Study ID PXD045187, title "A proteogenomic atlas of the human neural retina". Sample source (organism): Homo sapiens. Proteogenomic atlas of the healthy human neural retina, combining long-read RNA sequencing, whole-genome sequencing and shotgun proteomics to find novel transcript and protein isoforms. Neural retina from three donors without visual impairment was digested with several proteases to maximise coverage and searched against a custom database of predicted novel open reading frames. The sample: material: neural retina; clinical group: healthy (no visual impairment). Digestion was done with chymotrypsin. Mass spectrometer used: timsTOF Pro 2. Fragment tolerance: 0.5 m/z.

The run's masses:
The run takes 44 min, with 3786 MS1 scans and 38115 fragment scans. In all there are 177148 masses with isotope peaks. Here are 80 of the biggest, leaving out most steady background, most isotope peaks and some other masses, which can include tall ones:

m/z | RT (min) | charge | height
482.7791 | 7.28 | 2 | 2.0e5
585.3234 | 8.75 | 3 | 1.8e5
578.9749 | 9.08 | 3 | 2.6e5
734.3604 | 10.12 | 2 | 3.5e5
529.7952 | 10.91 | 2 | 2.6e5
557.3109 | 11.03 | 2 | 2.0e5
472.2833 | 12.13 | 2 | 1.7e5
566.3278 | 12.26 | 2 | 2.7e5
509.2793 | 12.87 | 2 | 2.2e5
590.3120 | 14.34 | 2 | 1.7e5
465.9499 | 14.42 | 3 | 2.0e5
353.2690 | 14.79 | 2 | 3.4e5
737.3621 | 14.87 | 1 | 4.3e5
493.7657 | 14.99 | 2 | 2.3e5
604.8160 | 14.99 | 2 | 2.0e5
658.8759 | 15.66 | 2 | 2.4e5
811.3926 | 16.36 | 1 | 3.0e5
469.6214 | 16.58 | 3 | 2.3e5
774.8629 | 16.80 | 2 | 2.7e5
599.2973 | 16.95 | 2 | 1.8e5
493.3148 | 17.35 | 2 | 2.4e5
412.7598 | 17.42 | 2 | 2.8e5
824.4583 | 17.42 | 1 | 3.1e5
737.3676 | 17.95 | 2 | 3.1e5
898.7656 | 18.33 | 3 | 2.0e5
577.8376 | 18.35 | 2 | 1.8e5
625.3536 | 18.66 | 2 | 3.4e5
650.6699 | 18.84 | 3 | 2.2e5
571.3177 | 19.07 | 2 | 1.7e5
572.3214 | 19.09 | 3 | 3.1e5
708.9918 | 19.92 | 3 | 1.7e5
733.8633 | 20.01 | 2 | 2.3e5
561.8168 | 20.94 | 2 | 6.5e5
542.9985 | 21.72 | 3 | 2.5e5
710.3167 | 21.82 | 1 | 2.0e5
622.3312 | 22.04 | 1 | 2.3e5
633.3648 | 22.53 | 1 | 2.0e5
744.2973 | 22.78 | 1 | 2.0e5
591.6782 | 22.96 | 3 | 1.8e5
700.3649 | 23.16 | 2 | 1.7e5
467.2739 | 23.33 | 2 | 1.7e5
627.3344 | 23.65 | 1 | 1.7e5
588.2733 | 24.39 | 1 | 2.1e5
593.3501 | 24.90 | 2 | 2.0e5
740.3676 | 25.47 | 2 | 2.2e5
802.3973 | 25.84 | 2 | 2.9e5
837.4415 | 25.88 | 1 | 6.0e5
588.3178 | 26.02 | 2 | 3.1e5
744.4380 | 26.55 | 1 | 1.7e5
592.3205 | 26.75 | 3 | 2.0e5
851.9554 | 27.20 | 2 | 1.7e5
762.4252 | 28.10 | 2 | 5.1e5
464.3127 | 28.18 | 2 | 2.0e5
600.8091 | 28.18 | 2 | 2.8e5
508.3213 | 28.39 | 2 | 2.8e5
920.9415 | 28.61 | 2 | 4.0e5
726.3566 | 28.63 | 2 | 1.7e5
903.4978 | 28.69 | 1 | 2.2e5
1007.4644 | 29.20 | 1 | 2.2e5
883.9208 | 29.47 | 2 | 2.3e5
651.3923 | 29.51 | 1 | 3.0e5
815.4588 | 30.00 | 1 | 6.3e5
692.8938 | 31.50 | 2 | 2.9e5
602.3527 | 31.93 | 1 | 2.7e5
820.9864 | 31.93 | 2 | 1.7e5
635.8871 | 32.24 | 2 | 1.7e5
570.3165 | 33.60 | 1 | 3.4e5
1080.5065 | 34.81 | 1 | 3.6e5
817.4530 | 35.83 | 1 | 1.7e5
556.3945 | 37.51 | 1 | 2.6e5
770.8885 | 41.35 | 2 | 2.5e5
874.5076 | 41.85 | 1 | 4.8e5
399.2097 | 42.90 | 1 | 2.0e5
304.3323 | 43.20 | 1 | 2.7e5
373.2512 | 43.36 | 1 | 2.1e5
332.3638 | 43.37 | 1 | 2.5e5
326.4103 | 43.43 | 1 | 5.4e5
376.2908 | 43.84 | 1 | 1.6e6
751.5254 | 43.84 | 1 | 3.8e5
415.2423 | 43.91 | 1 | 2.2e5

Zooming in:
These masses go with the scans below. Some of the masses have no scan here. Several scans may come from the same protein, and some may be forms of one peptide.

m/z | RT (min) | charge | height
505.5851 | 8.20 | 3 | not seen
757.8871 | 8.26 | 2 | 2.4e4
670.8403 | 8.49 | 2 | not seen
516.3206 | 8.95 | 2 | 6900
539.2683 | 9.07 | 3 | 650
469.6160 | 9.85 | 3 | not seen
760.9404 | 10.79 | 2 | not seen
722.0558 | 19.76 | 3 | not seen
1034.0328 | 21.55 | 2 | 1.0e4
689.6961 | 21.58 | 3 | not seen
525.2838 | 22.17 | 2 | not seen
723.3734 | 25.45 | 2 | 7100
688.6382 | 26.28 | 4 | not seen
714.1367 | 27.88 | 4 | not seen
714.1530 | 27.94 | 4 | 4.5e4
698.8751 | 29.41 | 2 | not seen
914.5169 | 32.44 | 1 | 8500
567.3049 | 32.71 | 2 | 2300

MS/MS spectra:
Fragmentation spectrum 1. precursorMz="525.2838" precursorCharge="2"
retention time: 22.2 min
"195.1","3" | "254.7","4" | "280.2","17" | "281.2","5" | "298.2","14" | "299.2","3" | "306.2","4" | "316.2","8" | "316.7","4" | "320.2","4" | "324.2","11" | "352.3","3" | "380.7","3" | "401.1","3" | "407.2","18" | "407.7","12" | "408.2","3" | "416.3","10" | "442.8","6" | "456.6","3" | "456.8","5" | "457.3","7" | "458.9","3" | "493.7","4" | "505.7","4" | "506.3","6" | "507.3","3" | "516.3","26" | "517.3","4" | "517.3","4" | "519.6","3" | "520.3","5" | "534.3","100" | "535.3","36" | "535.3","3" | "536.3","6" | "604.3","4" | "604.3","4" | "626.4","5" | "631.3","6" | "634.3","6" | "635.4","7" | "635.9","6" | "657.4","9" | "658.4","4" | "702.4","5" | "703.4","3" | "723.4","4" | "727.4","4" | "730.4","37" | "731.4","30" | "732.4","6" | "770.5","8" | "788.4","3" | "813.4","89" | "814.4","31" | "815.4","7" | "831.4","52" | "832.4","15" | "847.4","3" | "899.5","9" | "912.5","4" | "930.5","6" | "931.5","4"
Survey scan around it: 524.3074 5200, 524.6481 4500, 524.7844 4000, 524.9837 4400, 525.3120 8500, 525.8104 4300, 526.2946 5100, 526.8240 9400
Interpretation: HGEPIPVTVT (confidence 99%)
Annotated peaks:
- 534.3: b5
- 813.4: b8-H2O
- 831.4: b8
- 730.4: b7
- 535.3: b5 iso1
- 814.4: b8-H2O iso1
- 407.2: b8-H2O²⁺
- 832.4: b8 iso1
- 324.2: b3
- 416.3: b8²⁺
- 506.3: a5
- 930.5: b9
- 631.3: b6
- 702.4: a7
- 320.2: y3
- 306.2: b3-H2O
- 931.5: b9 iso1
- 195.1: b2

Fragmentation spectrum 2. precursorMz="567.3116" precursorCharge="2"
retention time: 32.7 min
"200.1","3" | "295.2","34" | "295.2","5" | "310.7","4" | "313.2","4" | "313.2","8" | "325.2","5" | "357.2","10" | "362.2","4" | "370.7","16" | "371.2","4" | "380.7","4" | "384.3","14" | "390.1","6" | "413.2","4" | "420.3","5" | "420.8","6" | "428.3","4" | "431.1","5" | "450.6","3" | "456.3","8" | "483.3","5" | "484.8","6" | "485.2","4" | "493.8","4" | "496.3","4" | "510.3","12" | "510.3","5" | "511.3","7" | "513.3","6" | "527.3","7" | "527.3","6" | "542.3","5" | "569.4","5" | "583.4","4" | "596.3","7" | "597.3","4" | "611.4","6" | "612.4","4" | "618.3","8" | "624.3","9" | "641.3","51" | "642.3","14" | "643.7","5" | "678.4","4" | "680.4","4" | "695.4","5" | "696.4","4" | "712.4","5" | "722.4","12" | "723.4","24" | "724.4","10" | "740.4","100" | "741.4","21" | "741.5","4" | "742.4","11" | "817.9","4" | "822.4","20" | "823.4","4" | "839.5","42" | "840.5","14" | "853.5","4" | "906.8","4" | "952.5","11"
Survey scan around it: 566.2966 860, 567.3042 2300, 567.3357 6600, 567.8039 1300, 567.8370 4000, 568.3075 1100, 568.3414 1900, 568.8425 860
Interpretation: VEQVANVVLY (confidence 99%)
Annotated peaks:
- 740.4: b7
- 641.3: b6
- 839.5: b8
- 295.2: y2
- 723.4: b7-NH3
- 741.4: b7 iso1
- 822.4: b8-NH3
- 642.3: b6 iso1
- 840.5: b8 iso1
- 722.4: b7-H2O
- 510.3: b5-NH3
- 952.5: b9
- 724.4: b7-NH3 iso1
- 357.2: b3
- 624.3: b6-NH3
- 456.3: b4
- 527.3: b5
- 712.4: a7
- 823.4: b8-NH3 iso1
- 678.4: y6
- 428.3: a4

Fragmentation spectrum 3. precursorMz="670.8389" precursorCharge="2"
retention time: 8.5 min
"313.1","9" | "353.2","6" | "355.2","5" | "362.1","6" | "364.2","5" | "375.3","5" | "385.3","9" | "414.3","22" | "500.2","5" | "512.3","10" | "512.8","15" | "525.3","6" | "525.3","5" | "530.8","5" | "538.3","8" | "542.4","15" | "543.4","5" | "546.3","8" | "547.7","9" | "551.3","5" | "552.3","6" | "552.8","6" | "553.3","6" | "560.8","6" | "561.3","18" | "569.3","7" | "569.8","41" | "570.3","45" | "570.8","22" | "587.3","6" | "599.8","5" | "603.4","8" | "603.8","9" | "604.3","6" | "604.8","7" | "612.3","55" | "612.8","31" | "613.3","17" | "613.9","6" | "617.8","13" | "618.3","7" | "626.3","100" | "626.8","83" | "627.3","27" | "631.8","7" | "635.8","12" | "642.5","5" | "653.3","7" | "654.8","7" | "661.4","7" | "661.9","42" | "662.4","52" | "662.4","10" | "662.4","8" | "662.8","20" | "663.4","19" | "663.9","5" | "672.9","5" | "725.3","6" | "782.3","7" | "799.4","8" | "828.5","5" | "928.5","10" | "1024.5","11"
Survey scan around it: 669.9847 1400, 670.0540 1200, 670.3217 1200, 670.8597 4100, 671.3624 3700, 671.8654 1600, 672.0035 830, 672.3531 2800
Interpretation: DGKIKHEDTNLA (confidence 75%); DGKLKHEDTNLA (confidence 20%)
The I/L forms fit the peaks equally well.
Annotated peaks for the first candidate:
- 626.3: b11²⁺
- 662.4: y6
- 661.9: precursor-H2O²⁺
- 569.8: b10²⁺
- 414.3: b4
- 542.4: b5
- 512.8: b9²⁺
- 1024.5: b9
- 799.4: y7
- 782.3: y7-NH3
- 661.4: b6-H2O
- 525.3: b5-NH3
- 543.4: b5 iso1

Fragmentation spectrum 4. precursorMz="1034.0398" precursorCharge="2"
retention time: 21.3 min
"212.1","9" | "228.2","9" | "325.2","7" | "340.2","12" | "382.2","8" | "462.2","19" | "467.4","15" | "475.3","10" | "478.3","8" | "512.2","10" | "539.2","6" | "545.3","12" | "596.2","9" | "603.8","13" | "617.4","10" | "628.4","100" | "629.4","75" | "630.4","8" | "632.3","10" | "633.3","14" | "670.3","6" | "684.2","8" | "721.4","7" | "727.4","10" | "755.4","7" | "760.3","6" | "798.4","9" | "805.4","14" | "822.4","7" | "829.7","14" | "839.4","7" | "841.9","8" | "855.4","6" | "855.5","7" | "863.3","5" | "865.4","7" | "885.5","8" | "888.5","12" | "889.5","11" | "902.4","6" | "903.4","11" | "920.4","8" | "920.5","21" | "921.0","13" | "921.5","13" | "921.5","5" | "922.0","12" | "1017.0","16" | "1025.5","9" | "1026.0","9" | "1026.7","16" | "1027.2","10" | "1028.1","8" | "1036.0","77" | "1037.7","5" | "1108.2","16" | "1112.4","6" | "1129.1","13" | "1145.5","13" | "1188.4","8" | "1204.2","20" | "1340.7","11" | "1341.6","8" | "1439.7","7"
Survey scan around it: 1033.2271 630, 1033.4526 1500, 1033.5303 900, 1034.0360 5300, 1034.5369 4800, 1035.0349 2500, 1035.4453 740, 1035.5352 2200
Interpretation: VKPVAMEEAQEKVPPNSTL (confidence 99%)
Annotated peaks:
- 628.4: y6
- 920.5: y17²⁺
- 467.4: a5
- 1340.7: b12
- 727.4: y7
- 228.2: b2
- 1341.6: b12 iso1
- 478.3: b5-NH3
- 721.4: y13²⁺
- 1439.7: b13
- 855.5: y8
- 325.2: b3
- 755.4: b7
- 822.4: y15²⁺
- 1112.4: y10

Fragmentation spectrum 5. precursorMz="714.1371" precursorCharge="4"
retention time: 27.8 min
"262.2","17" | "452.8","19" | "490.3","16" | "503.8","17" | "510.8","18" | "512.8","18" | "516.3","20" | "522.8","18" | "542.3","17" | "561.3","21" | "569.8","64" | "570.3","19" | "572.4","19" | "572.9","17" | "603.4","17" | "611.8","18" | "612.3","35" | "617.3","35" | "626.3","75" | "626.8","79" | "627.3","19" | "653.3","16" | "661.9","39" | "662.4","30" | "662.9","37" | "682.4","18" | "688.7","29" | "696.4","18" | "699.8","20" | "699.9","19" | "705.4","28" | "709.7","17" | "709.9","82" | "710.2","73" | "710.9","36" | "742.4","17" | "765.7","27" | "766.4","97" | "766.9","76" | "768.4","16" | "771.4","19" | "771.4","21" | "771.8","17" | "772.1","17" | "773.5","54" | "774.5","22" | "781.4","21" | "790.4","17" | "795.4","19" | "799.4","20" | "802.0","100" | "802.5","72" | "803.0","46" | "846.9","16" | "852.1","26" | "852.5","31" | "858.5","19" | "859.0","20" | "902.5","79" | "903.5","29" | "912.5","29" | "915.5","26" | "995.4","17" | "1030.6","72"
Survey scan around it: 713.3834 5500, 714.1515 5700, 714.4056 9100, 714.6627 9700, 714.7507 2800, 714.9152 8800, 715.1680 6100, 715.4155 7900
Interpretation: DGKIKHEDTNLASSTIIKEGIDRTVL (confidence 99%)
Annotated peaks:
- 802.0: y15²⁺
- 766.4: y14²⁺
- 709.9: precursor-H2O⁴⁺
- 902.5: y8
- 626.3: b11²⁺
- 1030.6: y9
- 569.8: b10²⁺
- 773.5: y7
- 661.9: b12²⁺
- 912.5: b17²⁺
- 903.5: y8 iso1
- 705.4: b13²⁺
- 915.5: y17²⁺
- 774.5: y7 iso1
- 799.4: b15²⁺
- 858.5: y16²⁺
- 512.8: b9²⁺
- 790.4: b7-H2O or b15-H2O²⁺
- 603.4: y5
- 542.3: b5

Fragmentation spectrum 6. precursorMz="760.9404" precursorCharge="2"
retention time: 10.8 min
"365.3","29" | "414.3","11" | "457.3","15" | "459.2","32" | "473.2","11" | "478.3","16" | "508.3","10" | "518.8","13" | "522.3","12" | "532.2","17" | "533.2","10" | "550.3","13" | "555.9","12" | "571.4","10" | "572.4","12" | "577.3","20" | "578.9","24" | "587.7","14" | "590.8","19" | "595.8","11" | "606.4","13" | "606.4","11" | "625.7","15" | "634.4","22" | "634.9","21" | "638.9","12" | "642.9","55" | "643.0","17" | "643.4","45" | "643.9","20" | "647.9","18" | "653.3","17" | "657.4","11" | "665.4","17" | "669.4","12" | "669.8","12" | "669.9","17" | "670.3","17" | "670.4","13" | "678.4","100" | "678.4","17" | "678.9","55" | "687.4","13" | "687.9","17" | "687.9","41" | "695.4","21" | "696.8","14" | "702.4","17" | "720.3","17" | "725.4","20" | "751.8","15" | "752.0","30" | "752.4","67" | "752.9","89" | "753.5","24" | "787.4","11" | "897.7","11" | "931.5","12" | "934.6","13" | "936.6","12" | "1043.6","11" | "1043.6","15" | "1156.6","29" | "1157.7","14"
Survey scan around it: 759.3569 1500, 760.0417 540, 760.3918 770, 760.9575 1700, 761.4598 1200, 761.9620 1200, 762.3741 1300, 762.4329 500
Interpretation: NNTEKTVKKIKAF (confidence 99%)
Annotated peaks:
- 678.4: b12²⁺
- 642.9: b11²⁺
- 459.2: b4
- 752.0: precursor-H2O²⁺
- 365.3: y3
- 1156.6: b10
- 670.3: b6-H2O
- 478.3: y4
- 1043.6: b9
- 1157.7: b10 iso1
- 606.4: y5
- 934.6: y8
- 787.4: b7

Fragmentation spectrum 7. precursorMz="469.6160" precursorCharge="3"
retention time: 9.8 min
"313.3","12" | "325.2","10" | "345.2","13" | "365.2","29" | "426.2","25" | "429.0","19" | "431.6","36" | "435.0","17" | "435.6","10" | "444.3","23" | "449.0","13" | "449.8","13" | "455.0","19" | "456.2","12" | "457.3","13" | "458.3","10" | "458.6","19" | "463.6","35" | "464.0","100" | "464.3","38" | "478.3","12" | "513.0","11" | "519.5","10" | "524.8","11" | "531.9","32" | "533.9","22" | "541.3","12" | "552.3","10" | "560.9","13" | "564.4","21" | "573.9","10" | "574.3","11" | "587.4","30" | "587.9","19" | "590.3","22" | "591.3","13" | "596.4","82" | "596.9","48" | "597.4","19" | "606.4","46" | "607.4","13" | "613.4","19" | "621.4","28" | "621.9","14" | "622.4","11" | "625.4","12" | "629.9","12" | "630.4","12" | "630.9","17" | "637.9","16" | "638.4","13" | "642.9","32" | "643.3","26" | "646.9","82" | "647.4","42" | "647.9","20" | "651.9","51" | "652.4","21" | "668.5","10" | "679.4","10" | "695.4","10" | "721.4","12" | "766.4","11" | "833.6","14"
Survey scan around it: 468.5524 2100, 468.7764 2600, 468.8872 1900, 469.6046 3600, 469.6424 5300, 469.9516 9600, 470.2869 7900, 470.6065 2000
Compared with scan 6, this peptide measures about 114.04 Da lighter. The peaks in common include scan 6's y3, y4 and y5. Moved by the same mass, divided by the ion's charge: that scan's b4 to 345.2 (b3 here), b12²⁺ to 621.4 (b11²⁺ here).
Interpretation: NTEKTVKKIKAF (confidence 99%)
Annotated peaks:
- 464.0: precursor-H2O³⁺
- 646.9: y11²⁺
- 596.4: y10²⁺
- 606.4: y5
- 431.6: y11³⁺
- 531.9: y9²⁺
- 365.2: y3
- 621.4: b11²⁺
- 833.6: y7
- 345.2: b3
- 607.4: y5 iso1
- 456.2: b4-NH3 or b8-H2O²⁺
- 478.3: y4
- 574.3: b5

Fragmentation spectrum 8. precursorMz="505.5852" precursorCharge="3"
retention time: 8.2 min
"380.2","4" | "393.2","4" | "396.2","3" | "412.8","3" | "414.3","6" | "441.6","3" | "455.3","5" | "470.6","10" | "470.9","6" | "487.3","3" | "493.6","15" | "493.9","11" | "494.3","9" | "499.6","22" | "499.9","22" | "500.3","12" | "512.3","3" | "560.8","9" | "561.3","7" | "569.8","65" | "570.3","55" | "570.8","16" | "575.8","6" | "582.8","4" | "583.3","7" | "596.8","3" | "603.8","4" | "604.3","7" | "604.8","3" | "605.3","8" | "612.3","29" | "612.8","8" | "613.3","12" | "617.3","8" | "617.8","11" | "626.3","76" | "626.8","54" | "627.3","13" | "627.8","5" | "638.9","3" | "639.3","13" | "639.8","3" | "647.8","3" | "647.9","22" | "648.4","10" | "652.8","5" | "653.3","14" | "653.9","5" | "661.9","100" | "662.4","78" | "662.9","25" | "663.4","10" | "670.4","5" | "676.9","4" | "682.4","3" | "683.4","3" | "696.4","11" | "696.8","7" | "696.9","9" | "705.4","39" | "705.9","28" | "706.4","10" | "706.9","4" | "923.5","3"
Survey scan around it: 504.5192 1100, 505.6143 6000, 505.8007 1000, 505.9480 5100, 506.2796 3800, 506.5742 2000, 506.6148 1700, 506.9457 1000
Against scan 5, this peptide measures about 1338.79 Da lighter. Recurring here: that scan's b10²⁺, b11²⁺, b12²⁺ and b13²⁺.
Interpretation: DGKIKHEDTNLASS (confidence 75%); DGKLKHEDTNLASS (confidence 20%)
The I/L forms fit the peaks equally well.
Annotated peaks for the first candidate:
- 661.9: b12²⁺
- 626.3: b11²⁺
- 569.8: b10²⁺
- 705.4: b13²⁺
- 499.9: precursor-H2O³⁺
- 696.4: b13-H2O²⁺
- 560.8: b10-H2O²⁺
- 617.3: b11-H2O²⁺
- 414.3: b4
- 923.5: b8
- 487.3: y9²⁺

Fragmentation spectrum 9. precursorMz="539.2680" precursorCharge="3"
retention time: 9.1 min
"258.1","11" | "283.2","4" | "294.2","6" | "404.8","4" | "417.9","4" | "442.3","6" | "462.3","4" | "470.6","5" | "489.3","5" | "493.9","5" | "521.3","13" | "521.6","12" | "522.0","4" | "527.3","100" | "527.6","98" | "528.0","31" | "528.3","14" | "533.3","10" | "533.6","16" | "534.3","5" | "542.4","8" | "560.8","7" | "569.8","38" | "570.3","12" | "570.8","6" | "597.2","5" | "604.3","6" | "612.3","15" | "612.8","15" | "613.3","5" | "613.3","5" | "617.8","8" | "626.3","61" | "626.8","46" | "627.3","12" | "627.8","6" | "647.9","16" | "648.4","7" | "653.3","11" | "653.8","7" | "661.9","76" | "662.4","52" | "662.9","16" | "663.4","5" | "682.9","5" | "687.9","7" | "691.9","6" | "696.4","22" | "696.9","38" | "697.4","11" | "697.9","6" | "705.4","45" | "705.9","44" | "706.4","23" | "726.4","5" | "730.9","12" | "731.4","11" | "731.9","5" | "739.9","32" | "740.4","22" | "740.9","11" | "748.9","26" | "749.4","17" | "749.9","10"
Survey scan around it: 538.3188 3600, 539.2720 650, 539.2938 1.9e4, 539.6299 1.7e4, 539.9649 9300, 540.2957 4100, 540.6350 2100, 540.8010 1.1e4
Against scan 5, this peptide measures about 1237.74 Da lighter. The peaks in common include scan 5's b5, b10²⁺, b11²⁺, b12²⁺ and b13²⁺.
Interpretation: DGKIKHEDTNLASST (confidence 75%); DGKLKHEDTNLASST (confidence 20%)
The I/L forms fit the peaks equally well.
Annotated peaks for the first candidate:
- 661.9: b12²⁺
- 626.3: b11²⁺
- 705.4: b13²⁺
- 569.8: b10²⁺
- 748.9: b14²⁺
- 696.4: b13-H2O²⁺
- 533.6: precursor-H2O³⁺
- 542.4: b5
- 294.2: y3
- 462.3: b8²⁺
- 283.2: b3-H2O

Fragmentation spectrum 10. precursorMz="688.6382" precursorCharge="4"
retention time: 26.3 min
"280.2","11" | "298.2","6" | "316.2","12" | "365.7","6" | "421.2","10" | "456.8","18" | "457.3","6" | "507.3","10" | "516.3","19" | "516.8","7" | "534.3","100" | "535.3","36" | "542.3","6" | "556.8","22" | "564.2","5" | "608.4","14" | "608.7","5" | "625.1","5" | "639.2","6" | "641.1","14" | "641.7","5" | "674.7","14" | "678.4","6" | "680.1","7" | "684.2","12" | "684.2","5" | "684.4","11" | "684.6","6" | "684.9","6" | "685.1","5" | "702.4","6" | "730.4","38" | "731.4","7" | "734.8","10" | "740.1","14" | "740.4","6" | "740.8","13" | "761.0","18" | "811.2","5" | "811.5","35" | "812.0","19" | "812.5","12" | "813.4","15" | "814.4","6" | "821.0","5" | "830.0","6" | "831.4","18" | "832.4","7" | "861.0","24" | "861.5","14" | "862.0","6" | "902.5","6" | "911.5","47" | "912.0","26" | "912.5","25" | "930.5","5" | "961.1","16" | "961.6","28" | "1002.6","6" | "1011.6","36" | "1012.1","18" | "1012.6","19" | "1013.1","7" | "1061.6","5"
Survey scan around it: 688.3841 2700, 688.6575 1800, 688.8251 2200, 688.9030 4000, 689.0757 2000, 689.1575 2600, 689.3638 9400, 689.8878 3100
Relative to scan 1, the neutral mass is about 1701.97 Da heavier. The peaks in common include scan 1's b5, b8 and b9.
Interpretation: HGEPIPVTVTVTNNTEKTVKKIKAF (confidence 90%)
Annotated peaks:
- 534.3: b5
- 911.5: y16²⁺
- 730.4: b7 or b14²⁺
- 535.3: b5 iso1
- 1011.6: y18²⁺
- 811.5: y14²⁺
- 961.6: y17²⁺
- 861.0: y15²⁺
- 516.3: b5-H2O or b10²⁺
- 761.0: y13²⁺
- 831.4: b8
- 813.4: b8-H2O
- 608.4: y16³⁺
- 316.2: b6²⁺
- 684.2: precursor-H2O⁴⁺
- 421.2: b4
- 832.4: b8 iso1
- 814.4: b8-H2O iso1
- 365.7: b7²⁺
- 930.5: b9

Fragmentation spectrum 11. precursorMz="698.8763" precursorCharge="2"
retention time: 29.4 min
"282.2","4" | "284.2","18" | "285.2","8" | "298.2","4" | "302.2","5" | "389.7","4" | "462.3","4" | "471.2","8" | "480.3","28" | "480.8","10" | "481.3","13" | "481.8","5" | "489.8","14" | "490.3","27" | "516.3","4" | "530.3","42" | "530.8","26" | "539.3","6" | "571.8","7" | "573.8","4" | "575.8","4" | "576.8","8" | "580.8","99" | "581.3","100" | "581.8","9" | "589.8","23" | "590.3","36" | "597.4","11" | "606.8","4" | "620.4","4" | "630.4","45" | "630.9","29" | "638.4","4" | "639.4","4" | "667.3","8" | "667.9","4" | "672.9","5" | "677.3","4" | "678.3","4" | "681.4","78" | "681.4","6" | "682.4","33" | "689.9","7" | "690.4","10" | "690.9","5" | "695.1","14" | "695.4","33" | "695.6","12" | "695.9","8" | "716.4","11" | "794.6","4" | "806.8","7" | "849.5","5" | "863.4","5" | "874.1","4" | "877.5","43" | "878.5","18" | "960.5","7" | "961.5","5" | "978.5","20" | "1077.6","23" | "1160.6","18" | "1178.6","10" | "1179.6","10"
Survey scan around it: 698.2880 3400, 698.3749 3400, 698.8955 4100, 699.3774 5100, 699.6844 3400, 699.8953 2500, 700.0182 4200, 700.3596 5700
Compared with scan 1, this peptide measures about 347.18 Da heavier. Shifted by that mass, divided by the ion's charge: scan 1's b6 to 978.5 (b9 here), b7 to 1077.6 (b10 here), b8 to 1178.6 (b11 here), b8²⁺ to 589.8 (b11²⁺ here).
Interpretation: FHGEPIPVTVTVT (confidence 99%)
Annotated peaks:
- 681.4: b6
- 877.5: b8
- 1077.6: b10
- 589.8: b11²⁺
- 978.5: b9
- 1160.6: b11-H2O
- 878.5: b8 iso1
- 489.8: b9²⁺
- 716.4: y7
- 1178.6: b11
- 285.2: b2
- 471.2: b4
- 689.9: precursor-H2O²⁺
- 960.5: b9-H2O
- 302.2: y3-H2O
- 849.5: a8

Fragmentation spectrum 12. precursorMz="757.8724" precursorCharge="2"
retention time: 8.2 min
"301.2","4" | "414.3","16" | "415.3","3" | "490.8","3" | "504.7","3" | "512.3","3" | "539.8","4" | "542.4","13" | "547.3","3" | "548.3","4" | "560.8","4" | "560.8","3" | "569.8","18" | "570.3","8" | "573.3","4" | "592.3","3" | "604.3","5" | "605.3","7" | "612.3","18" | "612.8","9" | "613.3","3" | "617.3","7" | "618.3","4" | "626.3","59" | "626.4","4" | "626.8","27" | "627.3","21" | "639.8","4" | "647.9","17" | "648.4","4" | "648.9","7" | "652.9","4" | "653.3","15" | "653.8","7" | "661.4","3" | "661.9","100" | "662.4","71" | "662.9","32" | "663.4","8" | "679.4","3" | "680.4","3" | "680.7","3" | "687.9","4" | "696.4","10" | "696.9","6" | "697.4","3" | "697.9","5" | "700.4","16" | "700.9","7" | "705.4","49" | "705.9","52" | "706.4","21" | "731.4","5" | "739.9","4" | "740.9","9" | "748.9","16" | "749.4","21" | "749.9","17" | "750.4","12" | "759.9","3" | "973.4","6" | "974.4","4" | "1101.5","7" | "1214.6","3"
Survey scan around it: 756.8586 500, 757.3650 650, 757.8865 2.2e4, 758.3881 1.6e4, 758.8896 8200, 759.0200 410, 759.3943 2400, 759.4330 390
Relative to scan 5, the neutral mass is about 1338.79 Da lighter. Shared peaks include that scan's b5, b10²⁺, b11²⁺, b12²⁺ and b13²⁺.
Interpretation: DGKIKHEDTNLASS (confidence 75%); DGKLKHEDTNLASS (confidence 20%)
The I/L forms fit the peaks equally well.
Annotated peaks for the first candidate:
- 661.9: b12²⁺
- 662.4: b6-NH3
- 626.3: b11²⁺
- 705.4: b13²⁺
- 569.8: b10²⁺
- 414.3: b4
- 748.9: precursor-H2O²⁺
- 700.4: y13²⁺
- 542.4: b5
- 1101.5: y10
- 973.4: y9
- 974.4: y9 iso1
- 301.2: b3
- 679.4: b6
- 661.4: b6-H2O
- 415.3: b4 iso1
- 592.3: y6
- 1214.6: y11

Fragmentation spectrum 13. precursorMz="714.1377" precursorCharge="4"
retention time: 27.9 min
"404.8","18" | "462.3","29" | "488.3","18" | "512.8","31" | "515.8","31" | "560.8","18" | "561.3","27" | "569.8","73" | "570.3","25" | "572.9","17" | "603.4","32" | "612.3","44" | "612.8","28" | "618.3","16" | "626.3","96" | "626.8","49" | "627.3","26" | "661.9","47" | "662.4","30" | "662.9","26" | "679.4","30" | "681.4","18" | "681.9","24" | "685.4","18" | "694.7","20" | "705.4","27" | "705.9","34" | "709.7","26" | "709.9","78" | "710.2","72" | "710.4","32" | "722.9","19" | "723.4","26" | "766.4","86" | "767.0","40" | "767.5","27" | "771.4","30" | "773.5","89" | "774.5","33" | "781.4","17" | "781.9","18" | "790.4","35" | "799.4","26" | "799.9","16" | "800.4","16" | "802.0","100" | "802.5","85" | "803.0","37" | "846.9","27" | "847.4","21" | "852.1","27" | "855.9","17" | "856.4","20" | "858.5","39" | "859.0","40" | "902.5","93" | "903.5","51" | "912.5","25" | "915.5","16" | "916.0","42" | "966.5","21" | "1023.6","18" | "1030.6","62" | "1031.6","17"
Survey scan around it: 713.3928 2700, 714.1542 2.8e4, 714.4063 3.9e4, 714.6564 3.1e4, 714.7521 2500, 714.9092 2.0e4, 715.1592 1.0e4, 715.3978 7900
The same precursor as scan 5 and at about the same time. Shared peaks include that scan's y5, y7, y8, y9, y14²⁺, y15²⁺, y16²⁺ and y17²⁺.
Interpretation: DGKIKHEDTNLASSTIIKEGIDRTVL (confidence 99%)
Annotated peaks:
- 802.0: y15²⁺
- 626.3: b11²⁺
- 902.5: y8
- 773.5: y7
- 766.4: y14²⁺
- 709.9: precursor-H2O⁴⁺
- 569.8: b10²⁺
- 1030.6: y9
- 903.5: y8 iso1
- 661.9: b12²⁺
- 858.5: y16²⁺
- 774.5: y7 iso1
- 603.4: y5
- 512.8: b9²⁺
- 679.4: b6
- 462.3: b8²⁺
- 705.4: b13²⁺
- 852.1: y23³⁺
- 799.4: b15²⁺
- 912.5: b17²⁺
- 966.5: y18²⁺
- 722.9: y13²⁺
- 1023.6: y19²⁺
- 404.8: b7²⁺
- 488.3: y4
- 855.9: b16²⁺
- 1031.6: y9 iso1
- 915.5: y17²⁺

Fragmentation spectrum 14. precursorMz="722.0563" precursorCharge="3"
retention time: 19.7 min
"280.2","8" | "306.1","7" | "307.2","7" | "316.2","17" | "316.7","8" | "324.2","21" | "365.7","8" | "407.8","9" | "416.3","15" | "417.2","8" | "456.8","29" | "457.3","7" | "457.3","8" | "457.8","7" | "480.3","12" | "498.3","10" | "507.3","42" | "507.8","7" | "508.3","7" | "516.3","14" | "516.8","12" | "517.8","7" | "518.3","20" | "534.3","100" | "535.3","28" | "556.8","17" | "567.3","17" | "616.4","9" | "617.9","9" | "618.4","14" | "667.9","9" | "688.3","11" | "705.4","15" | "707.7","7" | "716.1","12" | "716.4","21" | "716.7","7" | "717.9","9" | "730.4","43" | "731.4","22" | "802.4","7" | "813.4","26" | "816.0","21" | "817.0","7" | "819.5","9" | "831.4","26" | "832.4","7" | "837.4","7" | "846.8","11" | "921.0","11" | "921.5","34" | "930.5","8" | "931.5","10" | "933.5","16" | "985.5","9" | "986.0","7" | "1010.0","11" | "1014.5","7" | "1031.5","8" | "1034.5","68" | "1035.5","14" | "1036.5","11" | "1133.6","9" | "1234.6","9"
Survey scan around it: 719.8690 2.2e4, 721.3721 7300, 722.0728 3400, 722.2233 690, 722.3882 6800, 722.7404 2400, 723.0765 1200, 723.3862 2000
Against scan 10, the neutral mass is about 587.38 Da lighter. Shared peaks include scan 10's b5, b6²⁺, b7²⁺, b8 and b9. Moved by the same mass, divided by the ion's charge: scan 10's y15²⁺ to 567.3 (y10²⁺ here), y16²⁺ to 617.9 (y11²⁺ here), y18²⁺ to 717.9 (y13²⁺ here).
Interpretation: HGEPIPVTVTVTNNTEKTVK (confidence 99%)
Annotated peaks:
- 534.3: b5
- 1034.5: y9
- 730.4: b7 or b14²⁺
- 507.3: b10-H2O²⁺
- 535.3: b5 iso1
- 813.4: b8-H2O
- 831.4: b8
- 324.2: b3
- 716.4: precursor-H2O³⁺
- 816.0: y15²⁺
- 567.3: y10²⁺
- 316.2: b6²⁺
- 556.8: b11-H2O²⁺
- 933.5: y8
- 705.4: y6
- 416.3: b8²⁺
- 1035.5: y9 iso1
- 516.3: b10²⁺ or b5-H2O
- 1010.0: b19²⁺
- 921.0: y17²⁺
- 819.5: y7
- 985.5: y18²⁺
- 616.4: b12²⁺
- 1133.6: y10
- 617.9: y11²⁺
- 717.9: y13²⁺
- 1234.6: y11
- 1031.5: b10
- 930.5: b9
- 457.3: y4-H2O
- 365.7: b7²⁺
- 306.1: b3-H2O
- 832.4: b8 iso1
- 802.4: y7-NH3

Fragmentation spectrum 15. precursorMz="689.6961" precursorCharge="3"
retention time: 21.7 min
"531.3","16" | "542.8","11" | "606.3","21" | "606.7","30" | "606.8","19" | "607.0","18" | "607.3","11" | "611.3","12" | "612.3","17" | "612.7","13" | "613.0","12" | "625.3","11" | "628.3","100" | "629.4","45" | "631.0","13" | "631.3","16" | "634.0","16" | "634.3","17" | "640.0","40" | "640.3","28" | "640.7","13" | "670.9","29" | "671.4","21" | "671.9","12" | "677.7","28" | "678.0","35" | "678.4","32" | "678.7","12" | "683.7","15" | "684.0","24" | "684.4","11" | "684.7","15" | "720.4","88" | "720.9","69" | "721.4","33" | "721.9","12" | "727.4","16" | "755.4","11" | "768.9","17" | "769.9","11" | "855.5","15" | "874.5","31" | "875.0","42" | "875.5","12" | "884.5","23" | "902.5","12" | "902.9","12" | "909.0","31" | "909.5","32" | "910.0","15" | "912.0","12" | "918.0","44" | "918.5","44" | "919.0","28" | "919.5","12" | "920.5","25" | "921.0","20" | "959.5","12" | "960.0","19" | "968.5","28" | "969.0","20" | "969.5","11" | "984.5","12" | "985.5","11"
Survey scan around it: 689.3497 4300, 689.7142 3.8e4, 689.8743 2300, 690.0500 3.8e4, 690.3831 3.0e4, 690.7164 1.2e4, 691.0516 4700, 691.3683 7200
The same neutral mass as scan 4, at another charge and at about the same time. Recurring here: scan 4's b7, y6, y7, y8 and y17²⁺.
Interpretation: VKPVAMEEAQEKVPPNSTL (confidence 99%)
Annotated peaks:
- 628.3: y6
- 720.4: b13²⁺
- 629.4: y6 iso1
- 918.5: b17²⁺
- 874.5: b16²⁺
- 606.7: b11²⁺
- 670.9: b12²⁺
- 968.5: b18²⁺
- 920.5: y17²⁺
- 884.5: b8
- 768.9: b14²⁺
- 727.4: y7
- 531.3: y5
- 855.5: y8
- 984.5: y9 or y18²⁺
- 755.4: b7

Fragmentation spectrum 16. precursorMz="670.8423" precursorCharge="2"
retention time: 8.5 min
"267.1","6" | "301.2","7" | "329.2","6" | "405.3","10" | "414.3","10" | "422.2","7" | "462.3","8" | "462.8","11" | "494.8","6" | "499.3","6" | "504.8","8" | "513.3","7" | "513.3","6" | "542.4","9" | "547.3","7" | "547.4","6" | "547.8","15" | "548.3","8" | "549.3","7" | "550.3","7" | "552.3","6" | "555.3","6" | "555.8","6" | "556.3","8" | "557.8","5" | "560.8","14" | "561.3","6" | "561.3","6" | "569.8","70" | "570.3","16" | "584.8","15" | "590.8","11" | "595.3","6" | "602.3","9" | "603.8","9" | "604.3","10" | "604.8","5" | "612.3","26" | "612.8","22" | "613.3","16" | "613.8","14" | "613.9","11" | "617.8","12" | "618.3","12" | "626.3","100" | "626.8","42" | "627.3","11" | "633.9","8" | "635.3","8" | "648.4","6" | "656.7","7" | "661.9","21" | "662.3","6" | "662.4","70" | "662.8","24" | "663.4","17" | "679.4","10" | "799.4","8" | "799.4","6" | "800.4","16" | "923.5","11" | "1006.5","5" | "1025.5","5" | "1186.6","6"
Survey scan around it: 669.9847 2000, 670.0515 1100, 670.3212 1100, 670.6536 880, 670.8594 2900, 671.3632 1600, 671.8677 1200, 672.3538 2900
Relative to scan 5, this peptide measures about 1512.85 Da lighter. The peaks in common include that scan's b5, b10²⁺ and b11²⁺.
Interpretation: DGKIKHEDTNLA (confidence 75%); DGKLKHEDTNLA (confidence 20%)
The I/L forms fit the peaks equally well.
Annotated peaks for the first candidate:
- 626.3: b11²⁺
- 569.8: b10²⁺
- 662.4: y6
- 661.9: precursor-H2O²⁺
- 584.8: y10²⁺
- 923.5: b8
- 414.3: b4
- 679.4: b6
- 542.4: b5
- 799.4: y7
- 301.2: b3
- 1006.5: b9-H2O

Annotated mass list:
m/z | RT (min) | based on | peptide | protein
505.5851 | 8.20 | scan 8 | DGKIKHEDTNLASS (I or L uncertain) | SAG (or a close relative)
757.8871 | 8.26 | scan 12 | DGKIKHEDTNLASS (I or L uncertain) | SAG (or a close relative)
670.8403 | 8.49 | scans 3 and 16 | DGKIKHEDTNLA (I or L uncertain) | SAG (or a close relative)
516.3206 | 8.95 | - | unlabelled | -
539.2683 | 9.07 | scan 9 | DGKIKHEDTNLASST (I or L uncertain) | SAG (or a close relative)
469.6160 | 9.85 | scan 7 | NTEKTVKKIKAF | SAG
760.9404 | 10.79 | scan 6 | NNTEKTVKKIKAF | SAG
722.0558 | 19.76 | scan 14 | HGEPIPVTVTVTNNTEKTVK | SAG
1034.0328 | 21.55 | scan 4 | VKPVAMEEAQEKVPPNSTL | SAG
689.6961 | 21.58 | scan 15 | VKPVAMEEAQEKVPPNSTL | SAG
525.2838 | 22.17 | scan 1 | HGEPIPVTVT | SAG
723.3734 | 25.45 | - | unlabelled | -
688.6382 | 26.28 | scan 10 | HGEPIPVTVTVTNNTEKTVKKIKAF | SAG
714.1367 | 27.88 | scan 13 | DGKIKHEDTNLASSTIIKEGIDRTVL | SAG
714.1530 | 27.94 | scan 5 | DGKIKHEDTNLASSTIIKEGIDRTVL | SAG
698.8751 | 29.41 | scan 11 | FHGEPIPVTVTVT | SAG
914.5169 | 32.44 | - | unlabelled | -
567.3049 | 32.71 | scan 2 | VEQVANVVLY | SAG

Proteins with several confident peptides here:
- Scans 1, 2, 3, 4, 5, 6, 7, 8, 9, 10, 11, 12, 13, 14, 15 and 16: 12 peptides of S-arrestin (SAG, P10523). These scans cover residues 219-254, 260-278 and 300-325 of its 405 residues. 3 of the peptides could also come from a close relative.